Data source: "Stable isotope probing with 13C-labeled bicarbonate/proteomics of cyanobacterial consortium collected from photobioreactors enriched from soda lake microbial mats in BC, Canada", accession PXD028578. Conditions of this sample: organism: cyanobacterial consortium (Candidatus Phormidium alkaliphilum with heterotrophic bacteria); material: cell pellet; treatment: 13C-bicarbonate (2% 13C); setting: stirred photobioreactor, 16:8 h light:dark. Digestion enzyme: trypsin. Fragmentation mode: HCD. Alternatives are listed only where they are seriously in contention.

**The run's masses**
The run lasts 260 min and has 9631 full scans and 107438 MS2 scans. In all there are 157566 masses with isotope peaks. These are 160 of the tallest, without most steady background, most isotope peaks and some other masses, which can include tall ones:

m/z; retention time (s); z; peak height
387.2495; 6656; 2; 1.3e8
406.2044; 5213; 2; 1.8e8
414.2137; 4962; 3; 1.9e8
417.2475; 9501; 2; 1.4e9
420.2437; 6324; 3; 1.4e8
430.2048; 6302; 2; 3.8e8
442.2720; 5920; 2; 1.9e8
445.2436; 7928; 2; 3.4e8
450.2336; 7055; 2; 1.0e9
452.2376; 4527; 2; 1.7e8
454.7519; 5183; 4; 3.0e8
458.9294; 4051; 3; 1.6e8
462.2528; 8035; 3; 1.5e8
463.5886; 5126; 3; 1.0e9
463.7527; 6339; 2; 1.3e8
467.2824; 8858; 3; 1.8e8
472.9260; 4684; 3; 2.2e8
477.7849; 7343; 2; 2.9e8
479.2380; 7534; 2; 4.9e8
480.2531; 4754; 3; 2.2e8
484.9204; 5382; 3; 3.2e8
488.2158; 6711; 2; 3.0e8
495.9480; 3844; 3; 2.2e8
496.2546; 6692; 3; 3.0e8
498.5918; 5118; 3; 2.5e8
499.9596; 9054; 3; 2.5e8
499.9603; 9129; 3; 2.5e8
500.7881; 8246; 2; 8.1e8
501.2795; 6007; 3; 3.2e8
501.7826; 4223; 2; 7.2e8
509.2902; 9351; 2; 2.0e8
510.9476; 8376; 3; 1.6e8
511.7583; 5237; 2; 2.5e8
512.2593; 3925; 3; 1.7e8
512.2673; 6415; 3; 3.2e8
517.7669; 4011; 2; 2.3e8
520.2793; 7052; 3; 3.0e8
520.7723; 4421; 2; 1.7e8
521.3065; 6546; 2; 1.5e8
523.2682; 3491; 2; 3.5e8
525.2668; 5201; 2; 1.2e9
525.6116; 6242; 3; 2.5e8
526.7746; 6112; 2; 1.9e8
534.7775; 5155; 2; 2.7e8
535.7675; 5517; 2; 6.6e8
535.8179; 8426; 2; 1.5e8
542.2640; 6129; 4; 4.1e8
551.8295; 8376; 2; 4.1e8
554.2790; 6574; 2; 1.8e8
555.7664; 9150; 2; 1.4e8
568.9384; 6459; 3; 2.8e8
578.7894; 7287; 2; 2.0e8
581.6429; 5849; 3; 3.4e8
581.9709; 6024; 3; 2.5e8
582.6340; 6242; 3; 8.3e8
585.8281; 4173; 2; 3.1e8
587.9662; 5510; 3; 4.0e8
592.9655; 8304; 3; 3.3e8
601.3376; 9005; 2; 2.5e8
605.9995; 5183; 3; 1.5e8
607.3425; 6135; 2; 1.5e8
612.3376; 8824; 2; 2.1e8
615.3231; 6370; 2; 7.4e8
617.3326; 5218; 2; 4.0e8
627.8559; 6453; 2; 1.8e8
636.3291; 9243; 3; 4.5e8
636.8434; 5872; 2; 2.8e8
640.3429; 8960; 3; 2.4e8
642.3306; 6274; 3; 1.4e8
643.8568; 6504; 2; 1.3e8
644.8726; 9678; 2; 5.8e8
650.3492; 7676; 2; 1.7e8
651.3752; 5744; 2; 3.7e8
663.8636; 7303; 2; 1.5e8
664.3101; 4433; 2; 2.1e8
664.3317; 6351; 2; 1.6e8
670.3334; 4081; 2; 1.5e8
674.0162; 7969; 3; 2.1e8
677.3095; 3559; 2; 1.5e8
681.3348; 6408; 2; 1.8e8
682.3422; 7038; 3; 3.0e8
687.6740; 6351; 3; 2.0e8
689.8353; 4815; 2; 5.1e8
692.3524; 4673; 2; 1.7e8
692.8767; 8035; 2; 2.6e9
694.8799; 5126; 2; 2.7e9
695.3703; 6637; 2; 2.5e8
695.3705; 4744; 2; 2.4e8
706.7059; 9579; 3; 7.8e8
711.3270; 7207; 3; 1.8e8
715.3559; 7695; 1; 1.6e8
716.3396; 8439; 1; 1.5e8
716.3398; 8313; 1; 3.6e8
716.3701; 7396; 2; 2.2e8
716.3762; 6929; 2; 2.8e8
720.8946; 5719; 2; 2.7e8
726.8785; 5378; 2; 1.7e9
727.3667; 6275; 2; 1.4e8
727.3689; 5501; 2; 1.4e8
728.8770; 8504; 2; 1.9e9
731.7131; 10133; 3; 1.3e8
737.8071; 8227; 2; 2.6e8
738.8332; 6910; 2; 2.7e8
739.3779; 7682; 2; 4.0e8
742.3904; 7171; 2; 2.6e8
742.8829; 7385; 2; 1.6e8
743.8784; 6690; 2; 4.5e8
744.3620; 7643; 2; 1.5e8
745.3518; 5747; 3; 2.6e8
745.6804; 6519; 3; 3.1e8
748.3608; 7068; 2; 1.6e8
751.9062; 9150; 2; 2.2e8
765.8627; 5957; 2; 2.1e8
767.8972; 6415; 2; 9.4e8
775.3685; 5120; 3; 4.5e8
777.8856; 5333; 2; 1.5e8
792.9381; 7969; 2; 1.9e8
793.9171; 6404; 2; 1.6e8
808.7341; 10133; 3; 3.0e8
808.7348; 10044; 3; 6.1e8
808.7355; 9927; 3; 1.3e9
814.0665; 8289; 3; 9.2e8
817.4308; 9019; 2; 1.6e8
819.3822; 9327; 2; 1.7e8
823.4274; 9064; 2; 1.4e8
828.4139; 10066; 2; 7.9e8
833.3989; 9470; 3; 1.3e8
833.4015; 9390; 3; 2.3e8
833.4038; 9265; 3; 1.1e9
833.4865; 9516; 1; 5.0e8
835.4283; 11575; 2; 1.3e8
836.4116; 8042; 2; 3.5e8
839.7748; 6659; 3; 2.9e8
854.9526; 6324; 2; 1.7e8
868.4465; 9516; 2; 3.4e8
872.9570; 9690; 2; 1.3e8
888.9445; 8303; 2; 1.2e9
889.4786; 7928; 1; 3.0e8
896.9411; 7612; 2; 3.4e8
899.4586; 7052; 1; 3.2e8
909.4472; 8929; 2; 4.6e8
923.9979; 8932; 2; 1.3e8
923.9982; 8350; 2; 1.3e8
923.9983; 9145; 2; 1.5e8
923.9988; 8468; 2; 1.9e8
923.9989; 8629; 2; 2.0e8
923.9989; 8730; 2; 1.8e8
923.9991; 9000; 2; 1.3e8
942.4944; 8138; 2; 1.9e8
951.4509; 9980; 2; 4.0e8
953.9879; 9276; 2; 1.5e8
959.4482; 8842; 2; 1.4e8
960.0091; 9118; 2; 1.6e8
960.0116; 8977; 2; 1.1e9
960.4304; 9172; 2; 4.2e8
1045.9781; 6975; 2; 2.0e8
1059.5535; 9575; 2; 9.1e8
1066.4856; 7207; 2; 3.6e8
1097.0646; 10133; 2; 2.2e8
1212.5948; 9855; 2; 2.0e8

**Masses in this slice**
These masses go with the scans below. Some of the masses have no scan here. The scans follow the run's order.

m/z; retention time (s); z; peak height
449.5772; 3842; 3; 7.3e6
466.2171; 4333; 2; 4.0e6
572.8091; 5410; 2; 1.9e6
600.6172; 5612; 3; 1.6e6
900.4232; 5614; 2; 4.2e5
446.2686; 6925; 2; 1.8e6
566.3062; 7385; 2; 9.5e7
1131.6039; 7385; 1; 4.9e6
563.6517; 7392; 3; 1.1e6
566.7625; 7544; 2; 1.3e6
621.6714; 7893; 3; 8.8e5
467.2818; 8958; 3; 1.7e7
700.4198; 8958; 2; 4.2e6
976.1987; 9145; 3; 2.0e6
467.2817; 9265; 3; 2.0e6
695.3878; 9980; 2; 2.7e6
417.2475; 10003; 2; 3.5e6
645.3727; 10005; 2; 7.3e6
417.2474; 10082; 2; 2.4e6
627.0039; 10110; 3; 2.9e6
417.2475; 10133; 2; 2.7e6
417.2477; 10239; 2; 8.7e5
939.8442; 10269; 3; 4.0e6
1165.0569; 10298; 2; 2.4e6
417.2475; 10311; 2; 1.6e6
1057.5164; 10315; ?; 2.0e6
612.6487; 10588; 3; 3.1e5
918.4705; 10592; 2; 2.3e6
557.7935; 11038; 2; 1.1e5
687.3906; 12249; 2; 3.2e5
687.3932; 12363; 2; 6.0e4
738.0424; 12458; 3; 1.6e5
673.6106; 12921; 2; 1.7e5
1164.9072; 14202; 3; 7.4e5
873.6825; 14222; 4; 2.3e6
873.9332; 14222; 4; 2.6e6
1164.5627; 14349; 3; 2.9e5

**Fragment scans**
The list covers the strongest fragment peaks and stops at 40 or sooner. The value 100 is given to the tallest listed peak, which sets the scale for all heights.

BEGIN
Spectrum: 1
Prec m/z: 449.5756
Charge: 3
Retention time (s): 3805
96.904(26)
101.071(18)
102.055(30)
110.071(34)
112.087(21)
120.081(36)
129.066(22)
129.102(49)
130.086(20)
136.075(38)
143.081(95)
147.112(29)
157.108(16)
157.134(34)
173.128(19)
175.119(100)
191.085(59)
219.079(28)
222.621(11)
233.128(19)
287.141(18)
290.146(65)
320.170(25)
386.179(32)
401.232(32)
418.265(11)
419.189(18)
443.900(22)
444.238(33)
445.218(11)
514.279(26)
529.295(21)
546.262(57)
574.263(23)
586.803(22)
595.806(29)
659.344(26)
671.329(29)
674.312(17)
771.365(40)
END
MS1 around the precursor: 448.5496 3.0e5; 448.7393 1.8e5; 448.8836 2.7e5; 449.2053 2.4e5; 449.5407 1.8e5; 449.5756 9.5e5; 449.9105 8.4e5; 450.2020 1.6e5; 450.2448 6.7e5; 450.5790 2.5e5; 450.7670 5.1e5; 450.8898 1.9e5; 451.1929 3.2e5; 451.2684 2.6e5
Likeliest peptide: RYPELLREDR
Confidence: secure
Peak annotations: y1+ = 175.119 | y2+ = 290.146 | b4+ = 546.262 | Y immonium = 136.075 | precursor-NH3+++ isotope = 444.238 | y6++ = 401.232 | E immonium = 102.055 | y9++ = 595.806 | y8++ = 514.279 | b5+ = 659.344 | b2+ = 320.170 | precursor-NH3+++ = 443.900 | b9++ = 586.803 | b8++ = 529.295 | R-NH3 immonium = 112.087 | y3+ = 419.189 | y1-H2O+ = 157.108

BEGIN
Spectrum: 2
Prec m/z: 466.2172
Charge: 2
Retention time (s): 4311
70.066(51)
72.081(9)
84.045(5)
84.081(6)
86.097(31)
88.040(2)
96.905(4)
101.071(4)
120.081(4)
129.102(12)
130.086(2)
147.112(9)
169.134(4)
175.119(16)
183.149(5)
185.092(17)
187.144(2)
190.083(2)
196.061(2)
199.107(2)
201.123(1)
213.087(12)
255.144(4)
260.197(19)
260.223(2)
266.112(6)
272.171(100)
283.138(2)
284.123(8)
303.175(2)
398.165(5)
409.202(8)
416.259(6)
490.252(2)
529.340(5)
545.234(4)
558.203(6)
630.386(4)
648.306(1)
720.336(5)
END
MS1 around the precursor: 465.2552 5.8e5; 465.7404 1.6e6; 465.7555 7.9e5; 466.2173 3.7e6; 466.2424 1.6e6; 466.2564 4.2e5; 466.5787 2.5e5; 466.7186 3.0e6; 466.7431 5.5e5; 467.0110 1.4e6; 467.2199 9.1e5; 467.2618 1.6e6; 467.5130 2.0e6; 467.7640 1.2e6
Likeliest peptide: DPANFDPR
Confidence: secure
Peak annotations: y2+ = 272.171 | P immonium = 70.066 | a2+ = 185.092 | y1+ = 175.119 | b2+ = 213.087 | b3+ = 284.123 | b3-H2O+ = 266.112 | b4+ = 398.165 | F immonium = 120.081 | y2-NH3+ = 255.144 | b5+ = 545.234 | int(PAN) = 283.138 | a1+ = 88.040 | y5+ = 648.306

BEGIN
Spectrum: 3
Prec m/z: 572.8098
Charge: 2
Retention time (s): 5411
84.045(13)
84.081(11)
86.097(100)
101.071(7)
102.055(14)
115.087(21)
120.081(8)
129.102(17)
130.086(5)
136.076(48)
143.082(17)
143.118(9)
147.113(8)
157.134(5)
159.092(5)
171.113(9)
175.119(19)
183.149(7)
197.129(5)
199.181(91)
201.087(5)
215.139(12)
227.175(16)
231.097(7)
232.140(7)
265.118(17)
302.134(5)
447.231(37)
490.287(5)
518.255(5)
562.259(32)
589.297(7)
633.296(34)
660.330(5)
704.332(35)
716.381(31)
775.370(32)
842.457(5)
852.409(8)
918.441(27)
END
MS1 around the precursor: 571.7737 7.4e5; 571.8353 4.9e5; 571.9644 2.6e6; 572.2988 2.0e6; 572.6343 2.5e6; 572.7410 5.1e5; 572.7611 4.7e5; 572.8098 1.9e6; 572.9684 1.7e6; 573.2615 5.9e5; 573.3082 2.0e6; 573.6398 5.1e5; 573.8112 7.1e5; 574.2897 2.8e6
Likeliest peptide: LISDPETLEK
Confidence: probable
Peak annotations: L/I immonium = 86.097 | a2+ = 199.181 | y6+ = 716.381 | y8+ = 918.441 | y1-H2O+ = 129.102 | b2+ = 227.175 | E immonium = 102.055 | E-H2O immonium = 84.045 | K-NH3 immonium = 84.081 | y1+ = 147.113 | y4+ = 490.287 | y1-NH3+ = 130.086

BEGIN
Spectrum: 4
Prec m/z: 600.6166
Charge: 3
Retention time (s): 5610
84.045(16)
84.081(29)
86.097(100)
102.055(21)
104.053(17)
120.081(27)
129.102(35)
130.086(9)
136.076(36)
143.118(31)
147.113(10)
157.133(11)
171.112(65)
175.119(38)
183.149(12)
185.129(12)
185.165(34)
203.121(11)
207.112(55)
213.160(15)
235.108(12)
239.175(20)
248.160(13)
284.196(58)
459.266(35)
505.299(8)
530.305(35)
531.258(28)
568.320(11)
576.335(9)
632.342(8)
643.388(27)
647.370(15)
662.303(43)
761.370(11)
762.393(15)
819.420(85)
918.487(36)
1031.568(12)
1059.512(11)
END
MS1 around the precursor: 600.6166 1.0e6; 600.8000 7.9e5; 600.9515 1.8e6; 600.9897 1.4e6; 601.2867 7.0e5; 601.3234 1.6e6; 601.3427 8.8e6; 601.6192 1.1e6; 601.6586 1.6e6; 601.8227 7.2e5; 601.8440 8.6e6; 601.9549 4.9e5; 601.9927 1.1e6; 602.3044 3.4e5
Likeliest peptide: KQVFEYDEVMNNQR
Confidence: probable
Peak annotations: y5+ = 662.303 | y1+ = 175.119 | Y immonium = 136.076 | K-NH3 immonium = 84.081 | y4+ = 531.258 | b2-H2O++ = 120.081 | E immonium = 102.055 | M immonium = 104.053 | E-H2O immonium = 84.045 | y6+ = 761.370 | b5+ = 632.342
Further peaks fit a co-eluting peptide: VALVGDAAGTVTK (2+, m/z 601.34): y1+ = 147.113 | b2+ = 171.112 | y2+ = 248.160 | b3+ = 284.196 | y5+ = 505.299 | y6+ = 576.335 | y7+ = 647.370 | y8+ = 762.393 | y9+ = 819.420 | y10+ = 918.487 | y11+ = 1031.568

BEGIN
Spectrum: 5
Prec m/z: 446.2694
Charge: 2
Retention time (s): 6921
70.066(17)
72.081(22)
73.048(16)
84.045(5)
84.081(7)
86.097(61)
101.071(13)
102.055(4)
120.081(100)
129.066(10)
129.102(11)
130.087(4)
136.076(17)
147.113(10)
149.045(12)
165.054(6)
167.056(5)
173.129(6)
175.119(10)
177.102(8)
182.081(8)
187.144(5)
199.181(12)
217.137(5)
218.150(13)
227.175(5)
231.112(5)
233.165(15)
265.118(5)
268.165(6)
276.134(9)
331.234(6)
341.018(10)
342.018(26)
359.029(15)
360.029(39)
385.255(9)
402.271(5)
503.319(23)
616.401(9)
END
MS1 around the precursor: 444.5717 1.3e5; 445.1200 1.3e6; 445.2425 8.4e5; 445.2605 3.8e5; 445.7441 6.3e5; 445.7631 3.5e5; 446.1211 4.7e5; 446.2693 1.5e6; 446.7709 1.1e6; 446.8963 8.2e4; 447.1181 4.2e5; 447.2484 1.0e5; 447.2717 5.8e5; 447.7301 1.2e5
Likeliest peptide: AGFLTAIAK
Confidence: secure
Peak annotations: F immonium = 120.081 | L/I immonium = 86.097 | y5+ = 503.319 | y2+ = 218.150 | a2+ = 101.071 | y1-H2O+ = 129.102 | y1+ = 147.113 | b2+ = 129.066 | y6+ = 616.401 | b3+ = 276.134 | K-NH3 immonium = 84.081 | y3+ = 331.234 | y4+ = 402.271 | y1-NH3+ = 130.087

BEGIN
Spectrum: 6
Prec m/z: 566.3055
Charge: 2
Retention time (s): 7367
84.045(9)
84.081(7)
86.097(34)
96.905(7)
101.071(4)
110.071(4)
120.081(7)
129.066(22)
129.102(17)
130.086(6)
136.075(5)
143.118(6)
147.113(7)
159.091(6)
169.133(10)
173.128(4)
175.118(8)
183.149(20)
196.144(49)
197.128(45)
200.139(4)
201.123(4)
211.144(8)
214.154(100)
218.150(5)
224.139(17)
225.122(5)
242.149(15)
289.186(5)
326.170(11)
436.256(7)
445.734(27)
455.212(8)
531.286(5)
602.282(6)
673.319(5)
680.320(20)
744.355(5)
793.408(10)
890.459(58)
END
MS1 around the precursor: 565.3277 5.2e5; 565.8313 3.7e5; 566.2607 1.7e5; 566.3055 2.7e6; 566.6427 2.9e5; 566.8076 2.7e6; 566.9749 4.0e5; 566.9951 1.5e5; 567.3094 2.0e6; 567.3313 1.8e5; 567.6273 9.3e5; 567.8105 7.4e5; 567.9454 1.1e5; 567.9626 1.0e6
Likeliest peptide: QIPLDEFAAK
Confidence: secure
Peak annotations: a2+ = 214.154 | y8+ = 890.459 | L/I immonium = 86.097 | y8++ = 445.734 | y6+ = 680.320 | int(IP-CO) = 183.149 | b2-H2O+ = 224.139 | y1-H2O+ = 129.102 | b2+ = 242.149 | int(PLD) = 326.170 | y7+ = 793.408 | E-H2O immonium = 84.045 | int(IP) = 211.144 | int(PLDE) = 455.212 | y1+ = 147.113 | y4+ = 436.256 | F immonium = 120.081 | K-NH3 immonium = 84.081 | int(PLDEF) = 602.282 | y1-NH3+ = 130.086 | int(PLDEFA) = 673.319 | y2+ = 218.150 | b2-NH3+ = 225.122 | y3+ = 289.186 | a1+ = 101.071 | y2-NH3+ = 201.123 | y2-H2O+ = 200.139

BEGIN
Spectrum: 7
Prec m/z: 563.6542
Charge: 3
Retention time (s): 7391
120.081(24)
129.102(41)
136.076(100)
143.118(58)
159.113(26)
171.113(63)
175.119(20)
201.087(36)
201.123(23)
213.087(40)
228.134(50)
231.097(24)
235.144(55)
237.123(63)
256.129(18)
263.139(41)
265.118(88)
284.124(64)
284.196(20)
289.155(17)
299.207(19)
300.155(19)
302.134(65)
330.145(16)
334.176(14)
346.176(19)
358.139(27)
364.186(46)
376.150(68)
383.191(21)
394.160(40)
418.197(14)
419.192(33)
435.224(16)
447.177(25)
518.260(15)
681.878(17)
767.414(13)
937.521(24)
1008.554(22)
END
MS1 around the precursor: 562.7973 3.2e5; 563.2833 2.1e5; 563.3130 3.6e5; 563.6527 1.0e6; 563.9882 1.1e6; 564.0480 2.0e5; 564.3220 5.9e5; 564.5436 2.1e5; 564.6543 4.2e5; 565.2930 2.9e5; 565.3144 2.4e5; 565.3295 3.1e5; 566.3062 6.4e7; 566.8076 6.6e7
Likeliest peptide: AVGVPGTVAGLAEVHRR
Confidence: favoured
Peak annotations: b2+ = 171.113 | a2+ = 143.118 | b3+ = 228.134 | y8+ = 937.521 | y9+ = 1008.554 | y1+ = 175.119 | y13++ = 681.878 | y6+ = 767.414

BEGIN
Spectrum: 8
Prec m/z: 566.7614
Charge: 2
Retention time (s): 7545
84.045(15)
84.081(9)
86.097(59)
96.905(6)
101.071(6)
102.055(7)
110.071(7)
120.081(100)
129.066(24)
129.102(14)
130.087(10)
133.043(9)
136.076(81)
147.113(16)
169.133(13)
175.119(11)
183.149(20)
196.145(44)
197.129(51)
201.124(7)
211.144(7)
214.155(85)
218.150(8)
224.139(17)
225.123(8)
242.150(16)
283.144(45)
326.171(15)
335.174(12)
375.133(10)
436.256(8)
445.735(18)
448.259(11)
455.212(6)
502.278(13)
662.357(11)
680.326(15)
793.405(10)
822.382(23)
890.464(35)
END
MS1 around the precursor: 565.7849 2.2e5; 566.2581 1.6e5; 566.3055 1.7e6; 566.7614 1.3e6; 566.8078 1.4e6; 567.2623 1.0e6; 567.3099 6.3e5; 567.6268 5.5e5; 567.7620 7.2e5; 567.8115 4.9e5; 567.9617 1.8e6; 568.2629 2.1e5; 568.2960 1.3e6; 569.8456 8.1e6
Likeliest peptide: FYC(+57.02)DVLGMK
Confidence: secure
Peak annotations: F immonium = 120.081 | Y immonium = 136.076 | L/I immonium = 86.097 | a2+ = 283.144 | y7+ = 822.382 | y1+ = 147.113 | y1-H2O+ = 129.102 | y3+ = 335.174 | y6+ = 662.357 | y4+ = 448.259 | int(C(+57.02)DV) = 375.133 | y1-NH3+ = 130.087 | K-NH3 immonium = 84.081 | C(cam) immonium = 133.043
Further peaks fit a co-eluting peptide: QIPLDEFAAK (2+, m/z 566.31): y2+ = 218.150 | b2+ = 242.150 | y4+ = 436.256 | y6+ = 680.326 | y7+ = 793.405 | y8+ = 890.464

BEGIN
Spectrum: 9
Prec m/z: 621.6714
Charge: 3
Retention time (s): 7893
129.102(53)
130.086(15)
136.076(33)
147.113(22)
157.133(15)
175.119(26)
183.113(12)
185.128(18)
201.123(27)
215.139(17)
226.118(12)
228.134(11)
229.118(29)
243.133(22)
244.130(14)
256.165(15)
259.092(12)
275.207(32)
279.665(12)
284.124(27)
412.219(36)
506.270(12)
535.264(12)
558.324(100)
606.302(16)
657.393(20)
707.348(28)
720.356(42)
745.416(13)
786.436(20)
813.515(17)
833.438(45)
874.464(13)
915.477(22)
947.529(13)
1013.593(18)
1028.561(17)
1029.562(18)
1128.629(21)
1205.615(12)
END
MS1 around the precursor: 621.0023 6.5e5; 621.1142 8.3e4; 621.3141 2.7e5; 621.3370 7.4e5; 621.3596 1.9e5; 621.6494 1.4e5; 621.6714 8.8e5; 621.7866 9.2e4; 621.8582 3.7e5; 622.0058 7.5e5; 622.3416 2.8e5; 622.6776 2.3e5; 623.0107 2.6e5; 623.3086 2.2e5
Likeliest peptide: KIFNEPELAITATC(+57.02)VR picked at isotope +1
Confidence: favoured
Peak annotations: y6+ = 707.348 | y1+ = 175.119 | y5+ = 606.302 | y4+ = 535.264

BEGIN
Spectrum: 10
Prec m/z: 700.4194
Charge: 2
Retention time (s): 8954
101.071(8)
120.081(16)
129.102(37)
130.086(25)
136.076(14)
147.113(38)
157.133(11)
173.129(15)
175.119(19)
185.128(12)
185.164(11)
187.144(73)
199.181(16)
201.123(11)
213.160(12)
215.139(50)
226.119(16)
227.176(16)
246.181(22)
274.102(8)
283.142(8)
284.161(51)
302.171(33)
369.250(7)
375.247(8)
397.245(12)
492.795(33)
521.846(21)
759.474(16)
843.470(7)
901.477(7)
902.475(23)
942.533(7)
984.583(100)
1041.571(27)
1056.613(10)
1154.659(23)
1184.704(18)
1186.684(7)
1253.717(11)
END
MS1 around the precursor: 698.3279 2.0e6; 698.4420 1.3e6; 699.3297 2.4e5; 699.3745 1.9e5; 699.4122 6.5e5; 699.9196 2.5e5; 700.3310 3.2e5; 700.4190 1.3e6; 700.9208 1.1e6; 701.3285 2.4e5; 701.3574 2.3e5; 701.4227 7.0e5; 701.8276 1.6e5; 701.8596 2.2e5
Likeliest peptide: LEDIRFPVALVK
Confidence: probable
Peak annotations: a2+ = 215.139 | y1+ = 147.113 | y1-H2O+ = 129.102 | b9+ = 1041.571 | y1-NH3+ = 130.086 | b10+ = 1154.659 | y2+ = 246.181 | y9++ = 521.846 | F immonium = 120.081 | b11+ = 1253.717

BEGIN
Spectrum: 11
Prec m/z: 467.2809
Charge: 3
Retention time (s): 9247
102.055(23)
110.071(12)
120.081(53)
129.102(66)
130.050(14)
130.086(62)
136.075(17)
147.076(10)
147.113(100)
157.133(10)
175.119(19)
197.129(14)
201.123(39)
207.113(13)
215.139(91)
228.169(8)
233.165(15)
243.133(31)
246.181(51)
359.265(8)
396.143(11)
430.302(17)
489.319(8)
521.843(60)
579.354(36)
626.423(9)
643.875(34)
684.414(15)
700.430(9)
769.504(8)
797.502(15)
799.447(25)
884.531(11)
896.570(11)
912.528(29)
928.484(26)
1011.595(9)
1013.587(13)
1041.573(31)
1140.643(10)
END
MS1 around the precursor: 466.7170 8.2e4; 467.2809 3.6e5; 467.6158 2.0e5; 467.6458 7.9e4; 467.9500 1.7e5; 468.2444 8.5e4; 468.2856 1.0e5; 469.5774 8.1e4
The same neutral mass as scan 10, in a different charge state, but 5 min later. The peaks in common include that scan's b9+, y1+, y2+ and y9++.
Likeliest peptide: LEDIRFPVALVK
Confidence: secure
Peak annotations: y1+ = 147.113 | a2+ = 215.139 | y1-H2O+ = 129.102 | y1-NH3+ = 130.086 | y9++ = 521.843 | F immonium = 120.081 | y2+ = 246.181 | y10++ = 579.354 | y11++ = 643.875 | b9+ = 1041.573 | b2+ = 243.133 | E immonium = 102.055 | y4+ = 430.302 | int(PV) = 197.129 | y6+ = 626.423 | y3+ = 359.265 | y2-H2O+ = 228.169

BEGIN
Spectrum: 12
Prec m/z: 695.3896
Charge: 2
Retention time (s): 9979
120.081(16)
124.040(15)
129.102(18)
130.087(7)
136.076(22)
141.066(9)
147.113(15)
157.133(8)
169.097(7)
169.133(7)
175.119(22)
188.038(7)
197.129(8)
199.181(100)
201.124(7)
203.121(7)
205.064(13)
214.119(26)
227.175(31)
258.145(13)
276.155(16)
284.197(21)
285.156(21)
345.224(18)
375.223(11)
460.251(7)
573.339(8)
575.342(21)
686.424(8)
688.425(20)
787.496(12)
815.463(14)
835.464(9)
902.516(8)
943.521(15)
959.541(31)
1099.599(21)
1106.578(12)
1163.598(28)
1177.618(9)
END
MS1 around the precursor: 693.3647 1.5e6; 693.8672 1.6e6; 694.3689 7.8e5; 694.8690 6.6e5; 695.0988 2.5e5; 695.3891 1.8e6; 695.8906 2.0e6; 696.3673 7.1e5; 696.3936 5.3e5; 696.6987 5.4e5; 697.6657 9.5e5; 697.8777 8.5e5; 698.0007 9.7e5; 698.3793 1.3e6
Likeliest peptide: ILGM(+15.99)GDVLSLVEK
Confidence: secure
Peak annotations: a2+ = 199.181 | y9+ = 959.541 | b2+ = 227.175 | y11+ = 1163.598 | y5+ = 575.342 | y11-CH4SO+ = 1099.599 | b3+ = 284.197 | y6+ = 688.425 | y1-H2O+ = 129.102 | y2+ = 276.155 | y1+ = 147.113 | int(GM(+15.99)) = 205.064 | y2-H2O+ = 258.145 | y10+ = 1106.578 | y7+ = 787.496 | y3+ = 375.223 | y8+ = 902.516 | y1-NH3+ = 130.087 | int(LS) = 201.124

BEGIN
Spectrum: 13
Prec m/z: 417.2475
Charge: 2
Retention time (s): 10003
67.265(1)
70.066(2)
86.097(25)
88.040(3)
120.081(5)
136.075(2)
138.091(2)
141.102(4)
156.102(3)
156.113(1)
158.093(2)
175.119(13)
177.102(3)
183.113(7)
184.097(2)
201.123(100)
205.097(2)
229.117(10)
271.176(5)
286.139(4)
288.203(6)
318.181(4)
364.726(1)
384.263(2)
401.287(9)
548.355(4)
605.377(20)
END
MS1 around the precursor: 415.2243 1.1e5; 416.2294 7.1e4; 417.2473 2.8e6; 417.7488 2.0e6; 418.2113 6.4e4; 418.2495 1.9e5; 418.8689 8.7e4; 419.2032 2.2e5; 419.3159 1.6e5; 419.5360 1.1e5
Likeliest peptide: TSPFLIR
Confidence: favoured
Peak annotations: L/I immonium = 86.097 | y1+ = 175.119 | y3+ = 401.287 | y2+ = 288.203 | F immonium = 120.081 | y2-NH3+ = 271.176 | b3+ = 286.139 | y4+ = 548.355 | P immonium = 70.066 | y1-NH3+ = 158.093 | y3-NH3+ = 384.263

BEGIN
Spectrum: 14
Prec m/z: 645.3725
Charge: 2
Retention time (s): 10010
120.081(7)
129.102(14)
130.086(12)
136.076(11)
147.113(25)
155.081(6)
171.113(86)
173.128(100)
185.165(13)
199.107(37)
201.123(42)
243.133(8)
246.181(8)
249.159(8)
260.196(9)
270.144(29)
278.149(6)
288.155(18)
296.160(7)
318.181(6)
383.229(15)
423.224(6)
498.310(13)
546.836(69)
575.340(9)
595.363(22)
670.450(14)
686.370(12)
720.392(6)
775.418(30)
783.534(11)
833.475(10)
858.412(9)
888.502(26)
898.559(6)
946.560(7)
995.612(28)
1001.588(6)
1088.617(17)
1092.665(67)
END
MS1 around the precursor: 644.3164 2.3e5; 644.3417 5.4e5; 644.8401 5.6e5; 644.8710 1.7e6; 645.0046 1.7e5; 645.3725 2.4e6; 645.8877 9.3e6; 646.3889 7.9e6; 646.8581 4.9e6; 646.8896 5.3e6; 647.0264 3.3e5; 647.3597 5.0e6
Likeliest peptide: SLSLLEASELVK picked at isotope +1
Confidence: probable
Peak annotations: a2+ = 173.128 | b2+ = 201.123 | y7+ = 775.418 | b3-H2O+ = 270.144 | y8+ = 888.502 | y1+ = 147.113 | b3+ = 288.155 | y10+ = 1088.617 | b4-H2O+ = 383.229 | y1-H2O+ = 129.102 | y1-NH3+ = 130.086 | y5+ = 575.340 | int(LE) = 243.133 | y2+ = 246.181 | y9+ = 1001.588
Further peaks fit a co-eluting peptide: TPPPDLPSLLLK (2+, m/z 645.89): b2+ = 199.107 | y2+ = 260.196 | b3+ = 296.160 | y6+ = 670.450 | y7+ = 783.534 | y8+ = 898.559 | y9+ = 995.612 | y10+ = 1092.665

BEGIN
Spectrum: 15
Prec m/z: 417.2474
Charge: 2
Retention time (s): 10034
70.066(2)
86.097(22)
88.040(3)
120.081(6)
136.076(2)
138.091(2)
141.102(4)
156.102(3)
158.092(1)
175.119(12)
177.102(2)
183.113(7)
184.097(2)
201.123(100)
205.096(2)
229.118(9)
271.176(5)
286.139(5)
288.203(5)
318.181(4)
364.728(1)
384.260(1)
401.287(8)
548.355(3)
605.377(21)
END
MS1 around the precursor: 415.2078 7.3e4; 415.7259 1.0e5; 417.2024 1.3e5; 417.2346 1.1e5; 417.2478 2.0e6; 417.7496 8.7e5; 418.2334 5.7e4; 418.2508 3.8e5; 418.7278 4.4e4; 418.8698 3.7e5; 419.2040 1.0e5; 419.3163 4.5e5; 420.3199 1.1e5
Likeliest peptide: TSPFLIR
Confidence: favoured
Peak annotations: L/I immonium = 86.097 | y1+ = 175.119 | y3+ = 401.287 | F immonium = 120.081 | y2+ = 288.203 | b3+ = 286.139 | y2-NH3+ = 271.176 | y4+ = 548.355 | P immonium = 70.066 | y1-NH3+ = 158.092 | y3-NH3+ = 384.260

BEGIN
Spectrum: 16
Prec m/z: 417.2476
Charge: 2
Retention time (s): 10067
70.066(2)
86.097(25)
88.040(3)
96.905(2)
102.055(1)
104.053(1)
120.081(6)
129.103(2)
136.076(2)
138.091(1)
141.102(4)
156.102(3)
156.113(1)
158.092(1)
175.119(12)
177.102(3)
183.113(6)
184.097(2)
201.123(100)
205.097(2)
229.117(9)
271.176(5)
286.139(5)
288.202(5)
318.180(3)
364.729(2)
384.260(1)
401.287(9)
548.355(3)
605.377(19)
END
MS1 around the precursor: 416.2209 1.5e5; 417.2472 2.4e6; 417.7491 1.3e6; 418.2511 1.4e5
Likeliest peptide: TSPFLIR
Confidence: favoured
Peak annotations: L/I immonium = 86.097 | y1+ = 175.119 | y3+ = 401.287 | F immonium = 120.081 | y2+ = 288.202 | y2-NH3+ = 271.176 | b3+ = 286.139 | y4+ = 548.355 | P immonium = 70.066 | y1-NH3+ = 158.092 | y3-NH3+ = 384.260

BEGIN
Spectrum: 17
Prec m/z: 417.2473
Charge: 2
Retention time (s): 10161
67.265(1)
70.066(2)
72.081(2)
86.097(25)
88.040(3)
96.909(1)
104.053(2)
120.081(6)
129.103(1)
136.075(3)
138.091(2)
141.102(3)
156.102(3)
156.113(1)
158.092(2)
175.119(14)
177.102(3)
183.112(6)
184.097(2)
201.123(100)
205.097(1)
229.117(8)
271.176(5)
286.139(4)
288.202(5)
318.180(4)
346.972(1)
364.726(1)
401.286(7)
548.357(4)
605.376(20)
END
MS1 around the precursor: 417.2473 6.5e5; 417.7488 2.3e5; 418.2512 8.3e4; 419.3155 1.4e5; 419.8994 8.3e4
Likeliest peptide: TSPFLIR
Confidence: favoured
Peak annotations: L/I immonium = 86.097 | y1+ = 175.119 | y3+ = 401.286 | F immonium = 120.081 | y2+ = 288.202 | y2-NH3+ = 271.176 | b3+ = 286.139 | y4+ = 548.357 | P immonium = 70.066 | y1-NH3+ = 158.092

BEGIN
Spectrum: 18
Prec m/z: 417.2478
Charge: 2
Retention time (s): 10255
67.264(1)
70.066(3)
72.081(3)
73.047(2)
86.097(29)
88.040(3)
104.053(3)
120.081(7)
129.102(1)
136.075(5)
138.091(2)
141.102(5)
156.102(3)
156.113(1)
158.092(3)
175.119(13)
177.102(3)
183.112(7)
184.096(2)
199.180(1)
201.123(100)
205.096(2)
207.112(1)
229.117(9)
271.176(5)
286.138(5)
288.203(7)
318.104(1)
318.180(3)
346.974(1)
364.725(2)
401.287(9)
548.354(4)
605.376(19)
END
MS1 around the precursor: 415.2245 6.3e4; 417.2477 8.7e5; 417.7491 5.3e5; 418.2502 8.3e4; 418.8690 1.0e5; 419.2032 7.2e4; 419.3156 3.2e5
Likeliest peptide: TSPFLIR
Confidence: uncertain
Peak annotations: L/I immonium = 86.097 | y1+ = 175.119 | y3+ = 401.287 | F immonium = 120.081 | y2+ = 288.203 | b3+ = 286.138 | y2-NH3+ = 271.176 | y4+ = 548.354 | P immonium = 70.066 | y1-NH3+ = 158.092

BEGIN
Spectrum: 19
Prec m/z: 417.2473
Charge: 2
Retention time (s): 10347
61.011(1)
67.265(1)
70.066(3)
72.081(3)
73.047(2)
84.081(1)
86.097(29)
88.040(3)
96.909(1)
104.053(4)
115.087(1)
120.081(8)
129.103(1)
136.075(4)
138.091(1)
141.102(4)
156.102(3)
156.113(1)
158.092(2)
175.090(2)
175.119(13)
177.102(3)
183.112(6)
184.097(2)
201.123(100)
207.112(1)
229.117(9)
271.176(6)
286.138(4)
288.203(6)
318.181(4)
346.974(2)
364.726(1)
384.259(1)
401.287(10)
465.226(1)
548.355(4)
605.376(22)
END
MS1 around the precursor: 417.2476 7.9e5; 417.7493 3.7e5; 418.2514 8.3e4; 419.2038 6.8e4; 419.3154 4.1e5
Likeliest peptide: TSPFLIR
Confidence: favoured
Peak annotations: L/I immonium = 86.097 | y1+ = 175.119 | y3+ = 401.287 | F immonium = 120.081 | y2+ = 288.203 | y2-NH3+ = 271.176 | y4+ = 548.355 | b3+ = 286.138 | P immonium = 70.066 | y1-NH3+ = 158.092 | y3-NH3+ = 384.259

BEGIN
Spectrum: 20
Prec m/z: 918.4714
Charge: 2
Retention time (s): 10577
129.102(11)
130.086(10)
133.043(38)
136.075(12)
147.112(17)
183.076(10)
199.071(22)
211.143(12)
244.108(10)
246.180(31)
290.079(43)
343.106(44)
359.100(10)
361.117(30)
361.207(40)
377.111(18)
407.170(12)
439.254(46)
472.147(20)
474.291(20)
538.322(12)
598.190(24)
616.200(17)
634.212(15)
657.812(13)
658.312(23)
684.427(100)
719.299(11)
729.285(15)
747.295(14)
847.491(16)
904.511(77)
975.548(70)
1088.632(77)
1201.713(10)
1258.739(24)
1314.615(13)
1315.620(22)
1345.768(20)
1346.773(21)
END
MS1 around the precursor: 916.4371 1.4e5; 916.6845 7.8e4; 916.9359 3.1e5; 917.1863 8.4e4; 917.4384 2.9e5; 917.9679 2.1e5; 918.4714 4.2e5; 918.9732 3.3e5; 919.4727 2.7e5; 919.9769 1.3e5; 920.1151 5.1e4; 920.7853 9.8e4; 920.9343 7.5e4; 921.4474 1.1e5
Likeliest peptide: EAC(+57.02)ESGILAGYPLIDVK picked at isotope +1
Confidence: secure
Peak annotations: y6+ = 684.427 | y8+ = 904.511 | y10+ = 1088.632 | y9+ = 975.548 | int(PLID) = 439.254 | b3-H2O+ = 343.106 | int(C(+57.02)E) = 290.079 | y3+ = 361.207 | C(cam) immonium = 133.043 | y2+ = 246.180 | b3+ = 361.117 | y12+ = 1258.739 | y13+ isotope = 1346.773 | y4+ = 474.291 | y13+ = 1345.768 | b4-H2O+ = 472.147 | int(C(+57.02)ES) = 377.111 | y1+ = 147.112 | b6-H2O+ = 616.200 | y7+ = 847.491 | b6+ = 634.212 | b7-H2O+ = 729.285 | b7+ = 747.295 | Y immonium = 136.075 | int(PL) = 211.143 | int(PLIDV) = 538.322 | a7+ = 719.299 | y1-H2O+ = 129.102 | b2-H2O+ = 183.076 | y11+ = 1201.713 | y1-NH3+ = 130.086 | int(C(+57.02)ES-H2O) = 359.100

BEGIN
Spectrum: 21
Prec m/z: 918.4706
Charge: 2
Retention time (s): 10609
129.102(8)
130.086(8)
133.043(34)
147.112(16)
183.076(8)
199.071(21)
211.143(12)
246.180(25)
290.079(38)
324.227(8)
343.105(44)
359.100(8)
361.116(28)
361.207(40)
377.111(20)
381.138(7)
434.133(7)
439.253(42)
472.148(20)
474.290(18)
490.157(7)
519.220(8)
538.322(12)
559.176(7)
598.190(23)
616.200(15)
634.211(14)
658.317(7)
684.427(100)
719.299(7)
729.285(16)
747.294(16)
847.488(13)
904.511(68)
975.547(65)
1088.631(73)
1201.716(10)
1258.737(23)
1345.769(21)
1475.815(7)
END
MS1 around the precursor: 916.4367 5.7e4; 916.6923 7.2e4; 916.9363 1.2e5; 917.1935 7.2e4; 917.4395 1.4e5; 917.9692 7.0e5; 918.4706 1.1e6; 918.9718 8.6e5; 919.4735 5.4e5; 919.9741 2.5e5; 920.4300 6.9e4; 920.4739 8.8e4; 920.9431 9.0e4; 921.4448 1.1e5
Likeliest peptide: EAC(+57.02)ESGILAGYPLIDVK picked at isotope +1
Confidence: secure
Peak annotations: y6+ = 684.427 | y10+ = 1088.631 | y8+ = 904.511 | y9+ = 975.547 | b3-H2O+ = 343.105 | int(PLID) = 439.253 | y3+ = 361.207 | int(C(+57.02)E) = 290.079 | C(cam) immonium = 133.043 | b3+ = 361.116 | y2+ = 246.180 | y12+ = 1258.737 | y13+ = 1345.769 | b4-H2O+ = 472.148 | int(C(+57.02)ES) = 377.111 | y4+ = 474.290 | y1+ = 147.112 | b7+ = 747.294 | b7-H2O+ = 729.285 | b6-H2O+ = 616.200 | b6+ = 634.211 | y7+ = 847.488 | int(PLIDV) = 538.322 | int(PL) = 211.143 | y11+ = 1201.716 | b2-H2O+ = 183.076 | int(C(+57.02)ES-H2O) = 359.100 | y1-H2O+ = 129.102 | y1-NH3+ = 130.086 | int(PLI) = 324.227 | b4+ = 490.157 | a7+ = 719.299 | b5-H2O+ = 559.176 | int(C(+57.02)ESG) = 434.133

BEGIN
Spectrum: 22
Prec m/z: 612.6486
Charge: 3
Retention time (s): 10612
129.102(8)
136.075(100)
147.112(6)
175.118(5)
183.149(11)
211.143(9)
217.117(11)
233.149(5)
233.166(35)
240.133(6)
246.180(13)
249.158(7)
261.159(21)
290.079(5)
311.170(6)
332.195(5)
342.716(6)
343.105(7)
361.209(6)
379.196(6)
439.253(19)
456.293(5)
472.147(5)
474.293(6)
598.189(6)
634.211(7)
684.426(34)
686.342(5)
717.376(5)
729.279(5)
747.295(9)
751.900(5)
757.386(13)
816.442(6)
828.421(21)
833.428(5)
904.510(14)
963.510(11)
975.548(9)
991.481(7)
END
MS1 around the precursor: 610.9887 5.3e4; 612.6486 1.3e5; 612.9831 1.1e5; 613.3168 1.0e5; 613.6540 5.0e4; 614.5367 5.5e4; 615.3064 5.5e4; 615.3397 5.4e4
Likeliest peptide: EAC(+57.02)ESGILAGYPLIDVK picked at isotope +1
Confidence: secure
Peak annotations: Y immonium = 136.075 | y6+ = 684.426 | int(PLID) = 439.253 | y8+ = 904.510 | y2+ = 246.180 | int(PL-CO) = 183.149 | int(PL) = 211.143 | b7+ = 747.295 | y9+ = 975.548 | y1-H2O+ = 129.102 | b6+ = 634.211 | b3-H2O+ = 343.105 | y1+ = 147.112 | y3+ = 361.209 | y4+ = 474.293 | y6++ = 342.716 | int(C(+57.02)E) = 290.079 | b7-H2O+ = 729.279 | b4-H2O+ = 472.147

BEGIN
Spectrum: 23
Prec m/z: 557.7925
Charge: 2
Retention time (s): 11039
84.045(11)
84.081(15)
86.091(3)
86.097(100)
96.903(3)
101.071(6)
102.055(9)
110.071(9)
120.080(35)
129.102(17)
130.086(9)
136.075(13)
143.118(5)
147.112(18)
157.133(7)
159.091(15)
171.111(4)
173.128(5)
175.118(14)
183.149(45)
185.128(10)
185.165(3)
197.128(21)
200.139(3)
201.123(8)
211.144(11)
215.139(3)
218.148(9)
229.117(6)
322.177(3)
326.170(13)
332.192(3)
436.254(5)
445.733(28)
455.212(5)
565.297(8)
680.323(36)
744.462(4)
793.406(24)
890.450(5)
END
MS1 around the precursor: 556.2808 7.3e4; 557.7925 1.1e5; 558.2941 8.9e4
Against scan 6, this peptide measures about 17.03 Da lighter. Shared peaks include scan 6's y1+, y2+, y4+, y6+, y7+, y8+ and y8++.
Likeliest peptide: (-17.03)-QIPLDEFAAK
Confidence: secure
Peak annotations: L/I immonium = 86.097 | int(IP-CO) = 183.149 | y6+ = 680.323 | F immonium = 120.080 | y8++ = 445.733 | y7+ = 793.406 | a2+ = 197.128 | y1+ = 147.112 | y1-H2O+ = 129.102 | K-NH3 immonium = 84.081 | int(PLD) = 326.170 | a1+ = 84.045 | int(IP) = 211.144 | y2+ = 218.148 | y1-NH3+ = 130.086 | E immonium = 102.055 | y2-NH3+ = 201.123 | y5+ = 565.297 | Q immonium = 101.071 | int(LD) = 229.117 | int(PLDE) = 455.212 | y8+ = 890.450 | y4+ = 436.254 | b3+ = 322.177 | y2-H2O+ = 200.139

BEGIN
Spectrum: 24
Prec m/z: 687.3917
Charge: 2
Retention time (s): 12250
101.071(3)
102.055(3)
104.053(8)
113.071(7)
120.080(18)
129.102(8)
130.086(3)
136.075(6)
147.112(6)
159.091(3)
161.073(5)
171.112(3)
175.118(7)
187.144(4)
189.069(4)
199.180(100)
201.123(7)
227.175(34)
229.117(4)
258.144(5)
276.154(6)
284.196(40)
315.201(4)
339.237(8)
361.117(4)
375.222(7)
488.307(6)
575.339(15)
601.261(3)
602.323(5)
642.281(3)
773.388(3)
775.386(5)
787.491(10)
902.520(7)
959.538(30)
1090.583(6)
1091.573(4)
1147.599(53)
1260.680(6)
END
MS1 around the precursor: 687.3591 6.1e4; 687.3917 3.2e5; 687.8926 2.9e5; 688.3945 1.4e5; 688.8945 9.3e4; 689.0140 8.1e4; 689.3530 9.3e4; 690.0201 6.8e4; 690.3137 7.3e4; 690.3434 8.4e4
Compared with scan 12, the neutral mass is about 16.00 Da lighter. The peaks in common include scan 12's b3+, y1+, y2+, y3+, y5+, y7+, y8+ and y9+. Shifted by that mass: that scan's y10+ to 1090.583, y11+ to 1147.599.
Likeliest peptide: ILGMGDVLSLVEK
Confidence: secure
Peak annotations: a2+ = 199.180 | y11+ = 1147.599 | b3+ = 284.196 | b2+ = 227.175 | y9+ = 959.538 | y5+ = 575.339 | y7+ = 787.491 | y1-H2O+ = 129.102 | M immonium = 104.053 | y3+ = 375.222 | int(LS) = 201.123 | y8+ = 902.520 | y4+ = 488.307 | y2+ = 276.154 | y12+ = 1260.680 | y10+ = 1090.583 | y1+ = 147.112 | int(GM-CO) = 161.073 | y2-H2O+ = 258.144 | int(GMGD) = 361.117 | int(GM) = 189.069 | int(VE) = 229.117 | E immonium = 102.055 | int(LG) = 171.112 | y1-NH3+ = 130.086

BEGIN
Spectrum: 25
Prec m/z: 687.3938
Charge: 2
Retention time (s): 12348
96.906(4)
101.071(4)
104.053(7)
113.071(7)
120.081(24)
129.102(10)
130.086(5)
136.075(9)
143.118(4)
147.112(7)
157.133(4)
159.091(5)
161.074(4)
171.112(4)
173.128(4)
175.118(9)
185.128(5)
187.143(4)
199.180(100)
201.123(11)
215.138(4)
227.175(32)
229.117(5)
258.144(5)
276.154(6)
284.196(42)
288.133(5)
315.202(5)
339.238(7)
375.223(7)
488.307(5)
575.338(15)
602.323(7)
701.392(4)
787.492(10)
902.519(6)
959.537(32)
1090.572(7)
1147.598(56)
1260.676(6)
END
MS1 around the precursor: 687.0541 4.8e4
Same precursor as scan 24, but 2 min later. Recurring here: that scan's y4+, y5+, y7+, y8+, y9+, y10+, y11+ and y12+.
Likeliest peptide: ILGMGDVLSLVEK
Confidence: probable
Peak annotations: a2+ = 199.180 | y11+ = 1147.598 | b3+ = 284.196 | b2+ = 227.175 | y9+ = 959.537 | y5+ = 575.338 | int(LS) = 201.123 | y7+ = 787.492 | y1-H2O+ = 129.102 | y3+ = 375.223 | y1+ = 147.112 | M immonium = 104.053 | y10+ = 1090.572 | y8+ = 902.519 | y2+ = 276.154 | y12+ = 1260.676 | y4+ = 488.307 | int(VE) = 229.117 | y2-H2O+ = 258.144 | y1-NH3+ = 130.086 | int(LG-CO) = 143.118 | int(LG) = 171.112 | int(LS-CO) = 173.128

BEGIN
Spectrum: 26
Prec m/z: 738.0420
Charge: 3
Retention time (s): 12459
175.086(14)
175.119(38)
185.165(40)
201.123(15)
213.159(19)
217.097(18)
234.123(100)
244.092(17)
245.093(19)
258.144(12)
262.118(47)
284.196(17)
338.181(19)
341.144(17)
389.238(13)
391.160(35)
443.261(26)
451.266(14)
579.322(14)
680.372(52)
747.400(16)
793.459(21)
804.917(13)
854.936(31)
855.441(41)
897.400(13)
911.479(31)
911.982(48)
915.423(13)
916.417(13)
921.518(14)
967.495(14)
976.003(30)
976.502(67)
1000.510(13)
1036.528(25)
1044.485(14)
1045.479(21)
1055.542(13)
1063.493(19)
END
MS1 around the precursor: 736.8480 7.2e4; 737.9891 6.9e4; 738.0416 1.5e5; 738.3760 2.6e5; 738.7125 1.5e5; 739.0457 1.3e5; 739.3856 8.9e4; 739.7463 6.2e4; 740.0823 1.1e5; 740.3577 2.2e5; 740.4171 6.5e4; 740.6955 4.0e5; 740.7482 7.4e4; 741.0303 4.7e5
Likeliest peptide: FVTHVDESFIDQLTQLYR picked at isotope +1
Confidence: outside chance
Competing matches: NFEITD(+14.02)AIRDYVEEKVEK [outside chance]; NFEITDAIRD(+14.02)YVEEKVEK [outside chance]; NFEITDAIRDYVEEKVE(+14.02)K [outside chance]
Peak annotations for the leading candidate: b4-H2O++ = 234.123 | y5+ = 680.372 | y14-H2O++ isotope = 855.441 | y1+ = 175.119 | y14-H2O++ = 854.936 | y8+ = 1036.528 | b9-H2O+ isotope = 1045.479 | y6+ = 793.459 | y2+ = 338.181 | y7+ = 921.518 | b9-H2O+ = 1044.485 | y4+ = 579.322 | y3+ = 451.266 | b8+ = 915.423 | b8-H2O+ = 897.400

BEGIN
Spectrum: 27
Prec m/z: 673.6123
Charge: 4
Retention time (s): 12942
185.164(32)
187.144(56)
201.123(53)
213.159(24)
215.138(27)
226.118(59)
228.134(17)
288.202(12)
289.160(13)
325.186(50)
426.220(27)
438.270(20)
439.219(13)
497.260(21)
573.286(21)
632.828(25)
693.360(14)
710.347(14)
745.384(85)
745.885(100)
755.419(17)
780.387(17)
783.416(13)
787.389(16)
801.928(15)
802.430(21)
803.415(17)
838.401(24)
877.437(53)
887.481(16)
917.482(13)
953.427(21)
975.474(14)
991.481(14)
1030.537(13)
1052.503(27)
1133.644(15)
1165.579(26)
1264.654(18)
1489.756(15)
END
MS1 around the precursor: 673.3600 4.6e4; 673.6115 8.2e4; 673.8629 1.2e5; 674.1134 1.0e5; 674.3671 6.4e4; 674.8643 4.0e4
Likeliest peptide: SLVDMTTGLGILPQVIVDQHFHNR picked at isotope +1
Confidence: secure
Peak annotations: y12++ isotope = 745.885 | y12++ = 745.384 | b2+ = 201.123 | int(PQV) = 325.186 | y8+ = 1052.503 | y3+ = 426.220 | y9+ = 1165.579 | y10++ = 632.828 | y6+ = 838.401 | y4+ = 573.286 | y7+ = 953.427 | y12+++ = 497.260 | y13++ isotope = 802.430 | int(LPQV) = 438.270 | y10+ = 1264.654 | int(GLG) = 228.134 | y13++ = 801.928 | y12+ = 1489.756 | y5+ = 710.347 | b10+ = 975.474 | y2+ = 289.160

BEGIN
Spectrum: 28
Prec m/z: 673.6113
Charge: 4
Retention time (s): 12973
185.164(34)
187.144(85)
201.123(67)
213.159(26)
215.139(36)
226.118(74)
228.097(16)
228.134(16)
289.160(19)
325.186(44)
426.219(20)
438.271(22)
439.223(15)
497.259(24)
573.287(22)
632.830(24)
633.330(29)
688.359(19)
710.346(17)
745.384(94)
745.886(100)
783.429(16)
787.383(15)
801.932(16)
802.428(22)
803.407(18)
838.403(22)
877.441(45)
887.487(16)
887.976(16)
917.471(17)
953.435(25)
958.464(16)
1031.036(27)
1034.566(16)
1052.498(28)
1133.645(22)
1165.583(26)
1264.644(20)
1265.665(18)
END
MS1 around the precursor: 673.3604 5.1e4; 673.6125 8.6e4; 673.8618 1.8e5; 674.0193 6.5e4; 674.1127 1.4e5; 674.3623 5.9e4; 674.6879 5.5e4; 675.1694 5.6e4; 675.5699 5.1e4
Likeliest peptide: SLVDMTTGLGILPQVIVDQHFHNR picked at isotope +1
Confidence: secure
Peak annotations: y12++ isotope = 745.886 | y12++ = 745.384 | b2+ = 201.123 | int(PQV) = 325.186 | y10++ isotope = 633.330 | y8+ = 1052.498 | y9+ = 1165.583 | y7+ = 953.435 | y12+++ = 497.259 | y10++ = 632.830 | int(LPQV) = 438.271 | y6+ = 838.403 | y13++ isotope = 802.428 | y4+ = 573.287 | y3+ = 426.219 | y10+ = 1264.644 | y2+ = 289.160 | y5+ = 710.346 | int(GLG) = 228.134 | y13++ = 801.932

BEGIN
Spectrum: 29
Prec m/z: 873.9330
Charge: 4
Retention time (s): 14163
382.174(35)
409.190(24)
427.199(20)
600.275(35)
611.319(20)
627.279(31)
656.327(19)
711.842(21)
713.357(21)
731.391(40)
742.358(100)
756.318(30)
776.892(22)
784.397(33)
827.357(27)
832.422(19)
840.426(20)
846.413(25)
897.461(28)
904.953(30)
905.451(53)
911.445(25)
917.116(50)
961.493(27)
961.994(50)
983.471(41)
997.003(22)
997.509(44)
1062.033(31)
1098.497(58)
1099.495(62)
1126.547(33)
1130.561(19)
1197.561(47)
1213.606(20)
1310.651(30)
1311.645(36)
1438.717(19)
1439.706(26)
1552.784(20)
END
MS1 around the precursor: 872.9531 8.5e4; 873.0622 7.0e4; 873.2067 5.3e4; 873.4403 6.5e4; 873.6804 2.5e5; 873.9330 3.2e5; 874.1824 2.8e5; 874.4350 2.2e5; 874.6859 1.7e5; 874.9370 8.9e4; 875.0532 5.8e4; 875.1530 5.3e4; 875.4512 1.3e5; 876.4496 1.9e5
Likeliest peptide: TKYFAMPPMTAEEALEQLQLVDHDFYVFR picked at isotope +3
Confidence: uncertain
Competing matches: TKYFAMPPMTAEEALEQLQ(+0.98)LVDHDFYVFR picked at isotope +2 [uncertain]
The extra dalton could be deamidation or an isotope peak.
Peak annotations for the leading candidate: b6+ = 742.358 | y8+ isotope = 1099.495 | y8+ = 1098.497 | y14++ isotope = 905.451 | y15++ isotope = 961.994 | y9+ = 1197.561 | y16++ isotope = 997.509 | y7+ = 983.471 | y5+ = 731.391 | y10+ isotope = 1311.645 | int(YFA) = 382.174 | int(PPMTAE) = 627.279 | y10+ = 1310.651 | y14++ = 904.953 | y15++ = 961.493 | y6+ = 846.413 | y16++ = 997.003 | b5+ = 611.319 | y13++ = 840.426 | int(PPMT) = 427.199 | y11+ = 1438.717

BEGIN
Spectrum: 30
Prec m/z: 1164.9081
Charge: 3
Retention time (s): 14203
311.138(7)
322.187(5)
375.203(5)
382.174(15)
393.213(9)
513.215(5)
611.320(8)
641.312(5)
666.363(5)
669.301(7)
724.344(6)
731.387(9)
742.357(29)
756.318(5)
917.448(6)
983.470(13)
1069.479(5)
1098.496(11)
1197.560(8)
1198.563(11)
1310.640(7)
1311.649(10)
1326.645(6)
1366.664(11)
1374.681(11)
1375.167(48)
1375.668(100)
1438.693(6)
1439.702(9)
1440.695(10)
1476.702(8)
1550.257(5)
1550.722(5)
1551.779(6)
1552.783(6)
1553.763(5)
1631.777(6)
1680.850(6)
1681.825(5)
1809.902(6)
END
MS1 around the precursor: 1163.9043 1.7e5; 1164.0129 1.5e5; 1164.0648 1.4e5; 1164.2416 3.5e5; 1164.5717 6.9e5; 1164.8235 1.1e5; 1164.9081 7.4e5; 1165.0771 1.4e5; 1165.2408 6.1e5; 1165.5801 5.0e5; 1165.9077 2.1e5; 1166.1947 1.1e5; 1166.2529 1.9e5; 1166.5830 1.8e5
Likeliest peptide: TKYFAMPPMTAEEALEQLQ(+0.98)LVDHDFYVFR picked at isotope +2
Confidence: uncertain
Competing matches: TKYFAMPPMTAEEALEQ(+0.98)LQLVDHDFYVFR picked at isotope +2 [outside chance]; TKYFAMPPMTAEEALEQLQLVDHDFYVFR picked at isotope +3 [outside chance]
The extra dalton could be deamidation or an isotope peak.
Peak annotations for the leading candidate: y23++ isotope = 1375.668 | y23++ = 1375.167 | b6+ = 742.357 | int(YFA) = 382.174 | y7+ = 983.470 | y9+ isotope = 1198.563 | y8+ = 1098.496 | y23-NH3++ = 1366.664 | y24++ = 1440.695 | y10+ isotope = 1311.649 | y5+ = 731.387 | y11+ = 1439.702 | b3+ = 393.213 | y9+ = 1197.560 | b5+ = 611.320 | int(YF) = 311.138 | y10+ = 1310.640 | y14+ = 1809.902 | y12+ = 1552.783 | b6-H2O+ = 724.344 | y22++ = 1326.645 | y13+ = 1680.850 | y2+ = 322.187 | b14-H2O+ = 1550.722 | b15+ = 1681.825 | b3-H2O+ = 375.203 | int(YFAM) = 513.215

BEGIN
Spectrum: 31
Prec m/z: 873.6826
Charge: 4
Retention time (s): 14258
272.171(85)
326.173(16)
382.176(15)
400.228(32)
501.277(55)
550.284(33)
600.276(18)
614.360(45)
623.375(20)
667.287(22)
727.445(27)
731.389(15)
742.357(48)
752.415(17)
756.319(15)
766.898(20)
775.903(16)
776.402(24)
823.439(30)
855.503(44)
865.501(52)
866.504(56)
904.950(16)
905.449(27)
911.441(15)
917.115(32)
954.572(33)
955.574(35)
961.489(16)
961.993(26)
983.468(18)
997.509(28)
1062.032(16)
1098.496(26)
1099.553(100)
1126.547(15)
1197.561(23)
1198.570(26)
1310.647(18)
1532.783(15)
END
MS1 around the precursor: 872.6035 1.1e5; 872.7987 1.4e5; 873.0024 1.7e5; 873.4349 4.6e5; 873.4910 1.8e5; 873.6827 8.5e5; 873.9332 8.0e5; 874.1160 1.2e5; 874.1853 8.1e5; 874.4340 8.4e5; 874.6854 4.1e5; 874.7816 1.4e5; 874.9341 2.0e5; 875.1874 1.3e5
Likeliest peptide: TKYFAMPPMTAEEALEQLQLVDHDFYVFR picked at isotope +2
Confidence: favoured
Competing matches: TKYFAMPPMTAEEALEQ(+0.98)LQLVDHDFYVFR picked at isotope +1 [outside chance]
The extra dalton could be deamidation or an isotope peak.
Peak annotations for the leading candidate: b6+ = 742.357 | y14++ isotope = 905.449 | y9+ isotope = 1198.570 | y15++ isotope = 961.993 | y8+ = 1098.496 | y12++ = 776.402 | y9+ = 1197.561 | y7+ = 983.468 | y10+ = 1310.647 | y15++ = 961.489 | y14++ = 904.950 | y5+ = 731.389

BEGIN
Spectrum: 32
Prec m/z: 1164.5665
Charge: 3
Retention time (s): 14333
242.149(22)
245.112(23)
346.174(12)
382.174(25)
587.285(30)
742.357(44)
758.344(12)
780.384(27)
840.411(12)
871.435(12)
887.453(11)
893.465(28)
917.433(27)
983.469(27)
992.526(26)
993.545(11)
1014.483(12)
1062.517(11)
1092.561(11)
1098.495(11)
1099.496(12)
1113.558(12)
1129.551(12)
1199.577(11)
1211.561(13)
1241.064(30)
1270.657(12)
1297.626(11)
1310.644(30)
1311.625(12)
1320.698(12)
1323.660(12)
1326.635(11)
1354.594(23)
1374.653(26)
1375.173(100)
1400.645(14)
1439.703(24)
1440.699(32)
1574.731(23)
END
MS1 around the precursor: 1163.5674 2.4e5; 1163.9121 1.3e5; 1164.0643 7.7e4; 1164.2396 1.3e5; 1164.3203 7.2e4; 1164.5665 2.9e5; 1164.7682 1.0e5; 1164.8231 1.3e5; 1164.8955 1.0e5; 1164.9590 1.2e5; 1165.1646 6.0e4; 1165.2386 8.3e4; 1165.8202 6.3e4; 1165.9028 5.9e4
Likeliest peptide: TKYFAMPPMTAEEALEQLQ(+0.98)LVDHDFYVFR picked at isotope +1
Confidence: favoured
Competing matches: TKYFAMPPMTAEEALEQ(+0.98)LQLVDHDFYVFR picked at isotope +1 [outside chance]
Peak annotations for the leading candidate: y23++ = 1375.173 | b6+ = 742.357 | y24++ = 1440.699 | y10+ = 1310.644 | y7+ = 983.469 | int(YFA) = 382.174 | y11+ = 1439.703 | y8+ isotope = 1099.496 | y8+ = 1098.495 | y22++ = 1326.635

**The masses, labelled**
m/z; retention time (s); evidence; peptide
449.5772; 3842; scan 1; RYPELLREDR
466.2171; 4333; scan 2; DPANFDPR
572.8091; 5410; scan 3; LISDPETLEK
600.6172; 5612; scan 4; KQVFEYDEVMNNQR
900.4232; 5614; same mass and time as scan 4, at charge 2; KQVFEYDEVMNNQR
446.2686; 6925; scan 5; AGFLTAIAK
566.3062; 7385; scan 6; QIPLDEFAAK
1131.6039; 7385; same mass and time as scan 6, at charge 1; QIPLDEFAAK
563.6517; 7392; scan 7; AVGVPGTVAGLAEVHRR (uncertain)
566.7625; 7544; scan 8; FYC(+57.02)DVLGMK
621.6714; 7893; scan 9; KIFNEPELAITATC(+57.02)VR picked at isotope +1 (uncertain)
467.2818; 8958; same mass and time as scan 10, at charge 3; LEDIRFPVALVK
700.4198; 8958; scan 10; LEDIRFPVALVK
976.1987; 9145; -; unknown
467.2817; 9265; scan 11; LEDIRFPVALVK
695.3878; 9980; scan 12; ILGM(+15.99)GDVLSLVEK
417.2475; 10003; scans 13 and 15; TSPFLIR (uncertain)
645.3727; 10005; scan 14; SLSLLEASELVK picked at isotope +1
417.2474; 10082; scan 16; TSPFLIR (uncertain)
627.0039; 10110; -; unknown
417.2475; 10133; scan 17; TSPFLIR (uncertain)
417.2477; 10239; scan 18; TSPFLIR (uncertain)
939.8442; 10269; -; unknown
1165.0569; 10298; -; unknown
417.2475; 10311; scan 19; TSPFLIR (uncertain)
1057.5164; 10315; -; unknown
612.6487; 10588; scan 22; EAC(+57.02)ESGILAGYPLIDVK picked at isotope +1
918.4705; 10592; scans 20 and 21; EAC(+57.02)ESGILAGYPLIDVK picked at isotope +1
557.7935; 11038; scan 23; (-17.03)-QIPLDEFAAK
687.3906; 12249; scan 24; ILGMGDVLSLVEK
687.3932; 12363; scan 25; ILGMGDVLSLVEK
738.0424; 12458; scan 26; FVTHVDESFIDQLTQLYR picked at isotope +1 (only a guess)
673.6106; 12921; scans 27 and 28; SLVDMTTGLGILPQVIVDQHFHNR picked at isotope +1
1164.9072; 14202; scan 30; TKYFAMPPMTAEEALEQLQ(+0.98)LVDHDFYVFR picked at isotope +2 (uncertain)
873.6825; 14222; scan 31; TKYFAMPPMTAEEALEQLQLVDHDFYVFR picked at isotope +2 (uncertain)
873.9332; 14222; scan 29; TKYFAMPPMTAEEALEQLQLVDHDFYVFR picked at isotope +3 (uncertain)
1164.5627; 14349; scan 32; TKYFAMPPMTAEEALEQLQ(+0.98)LVDHDFYVFR picked at isotope +1 (uncertain)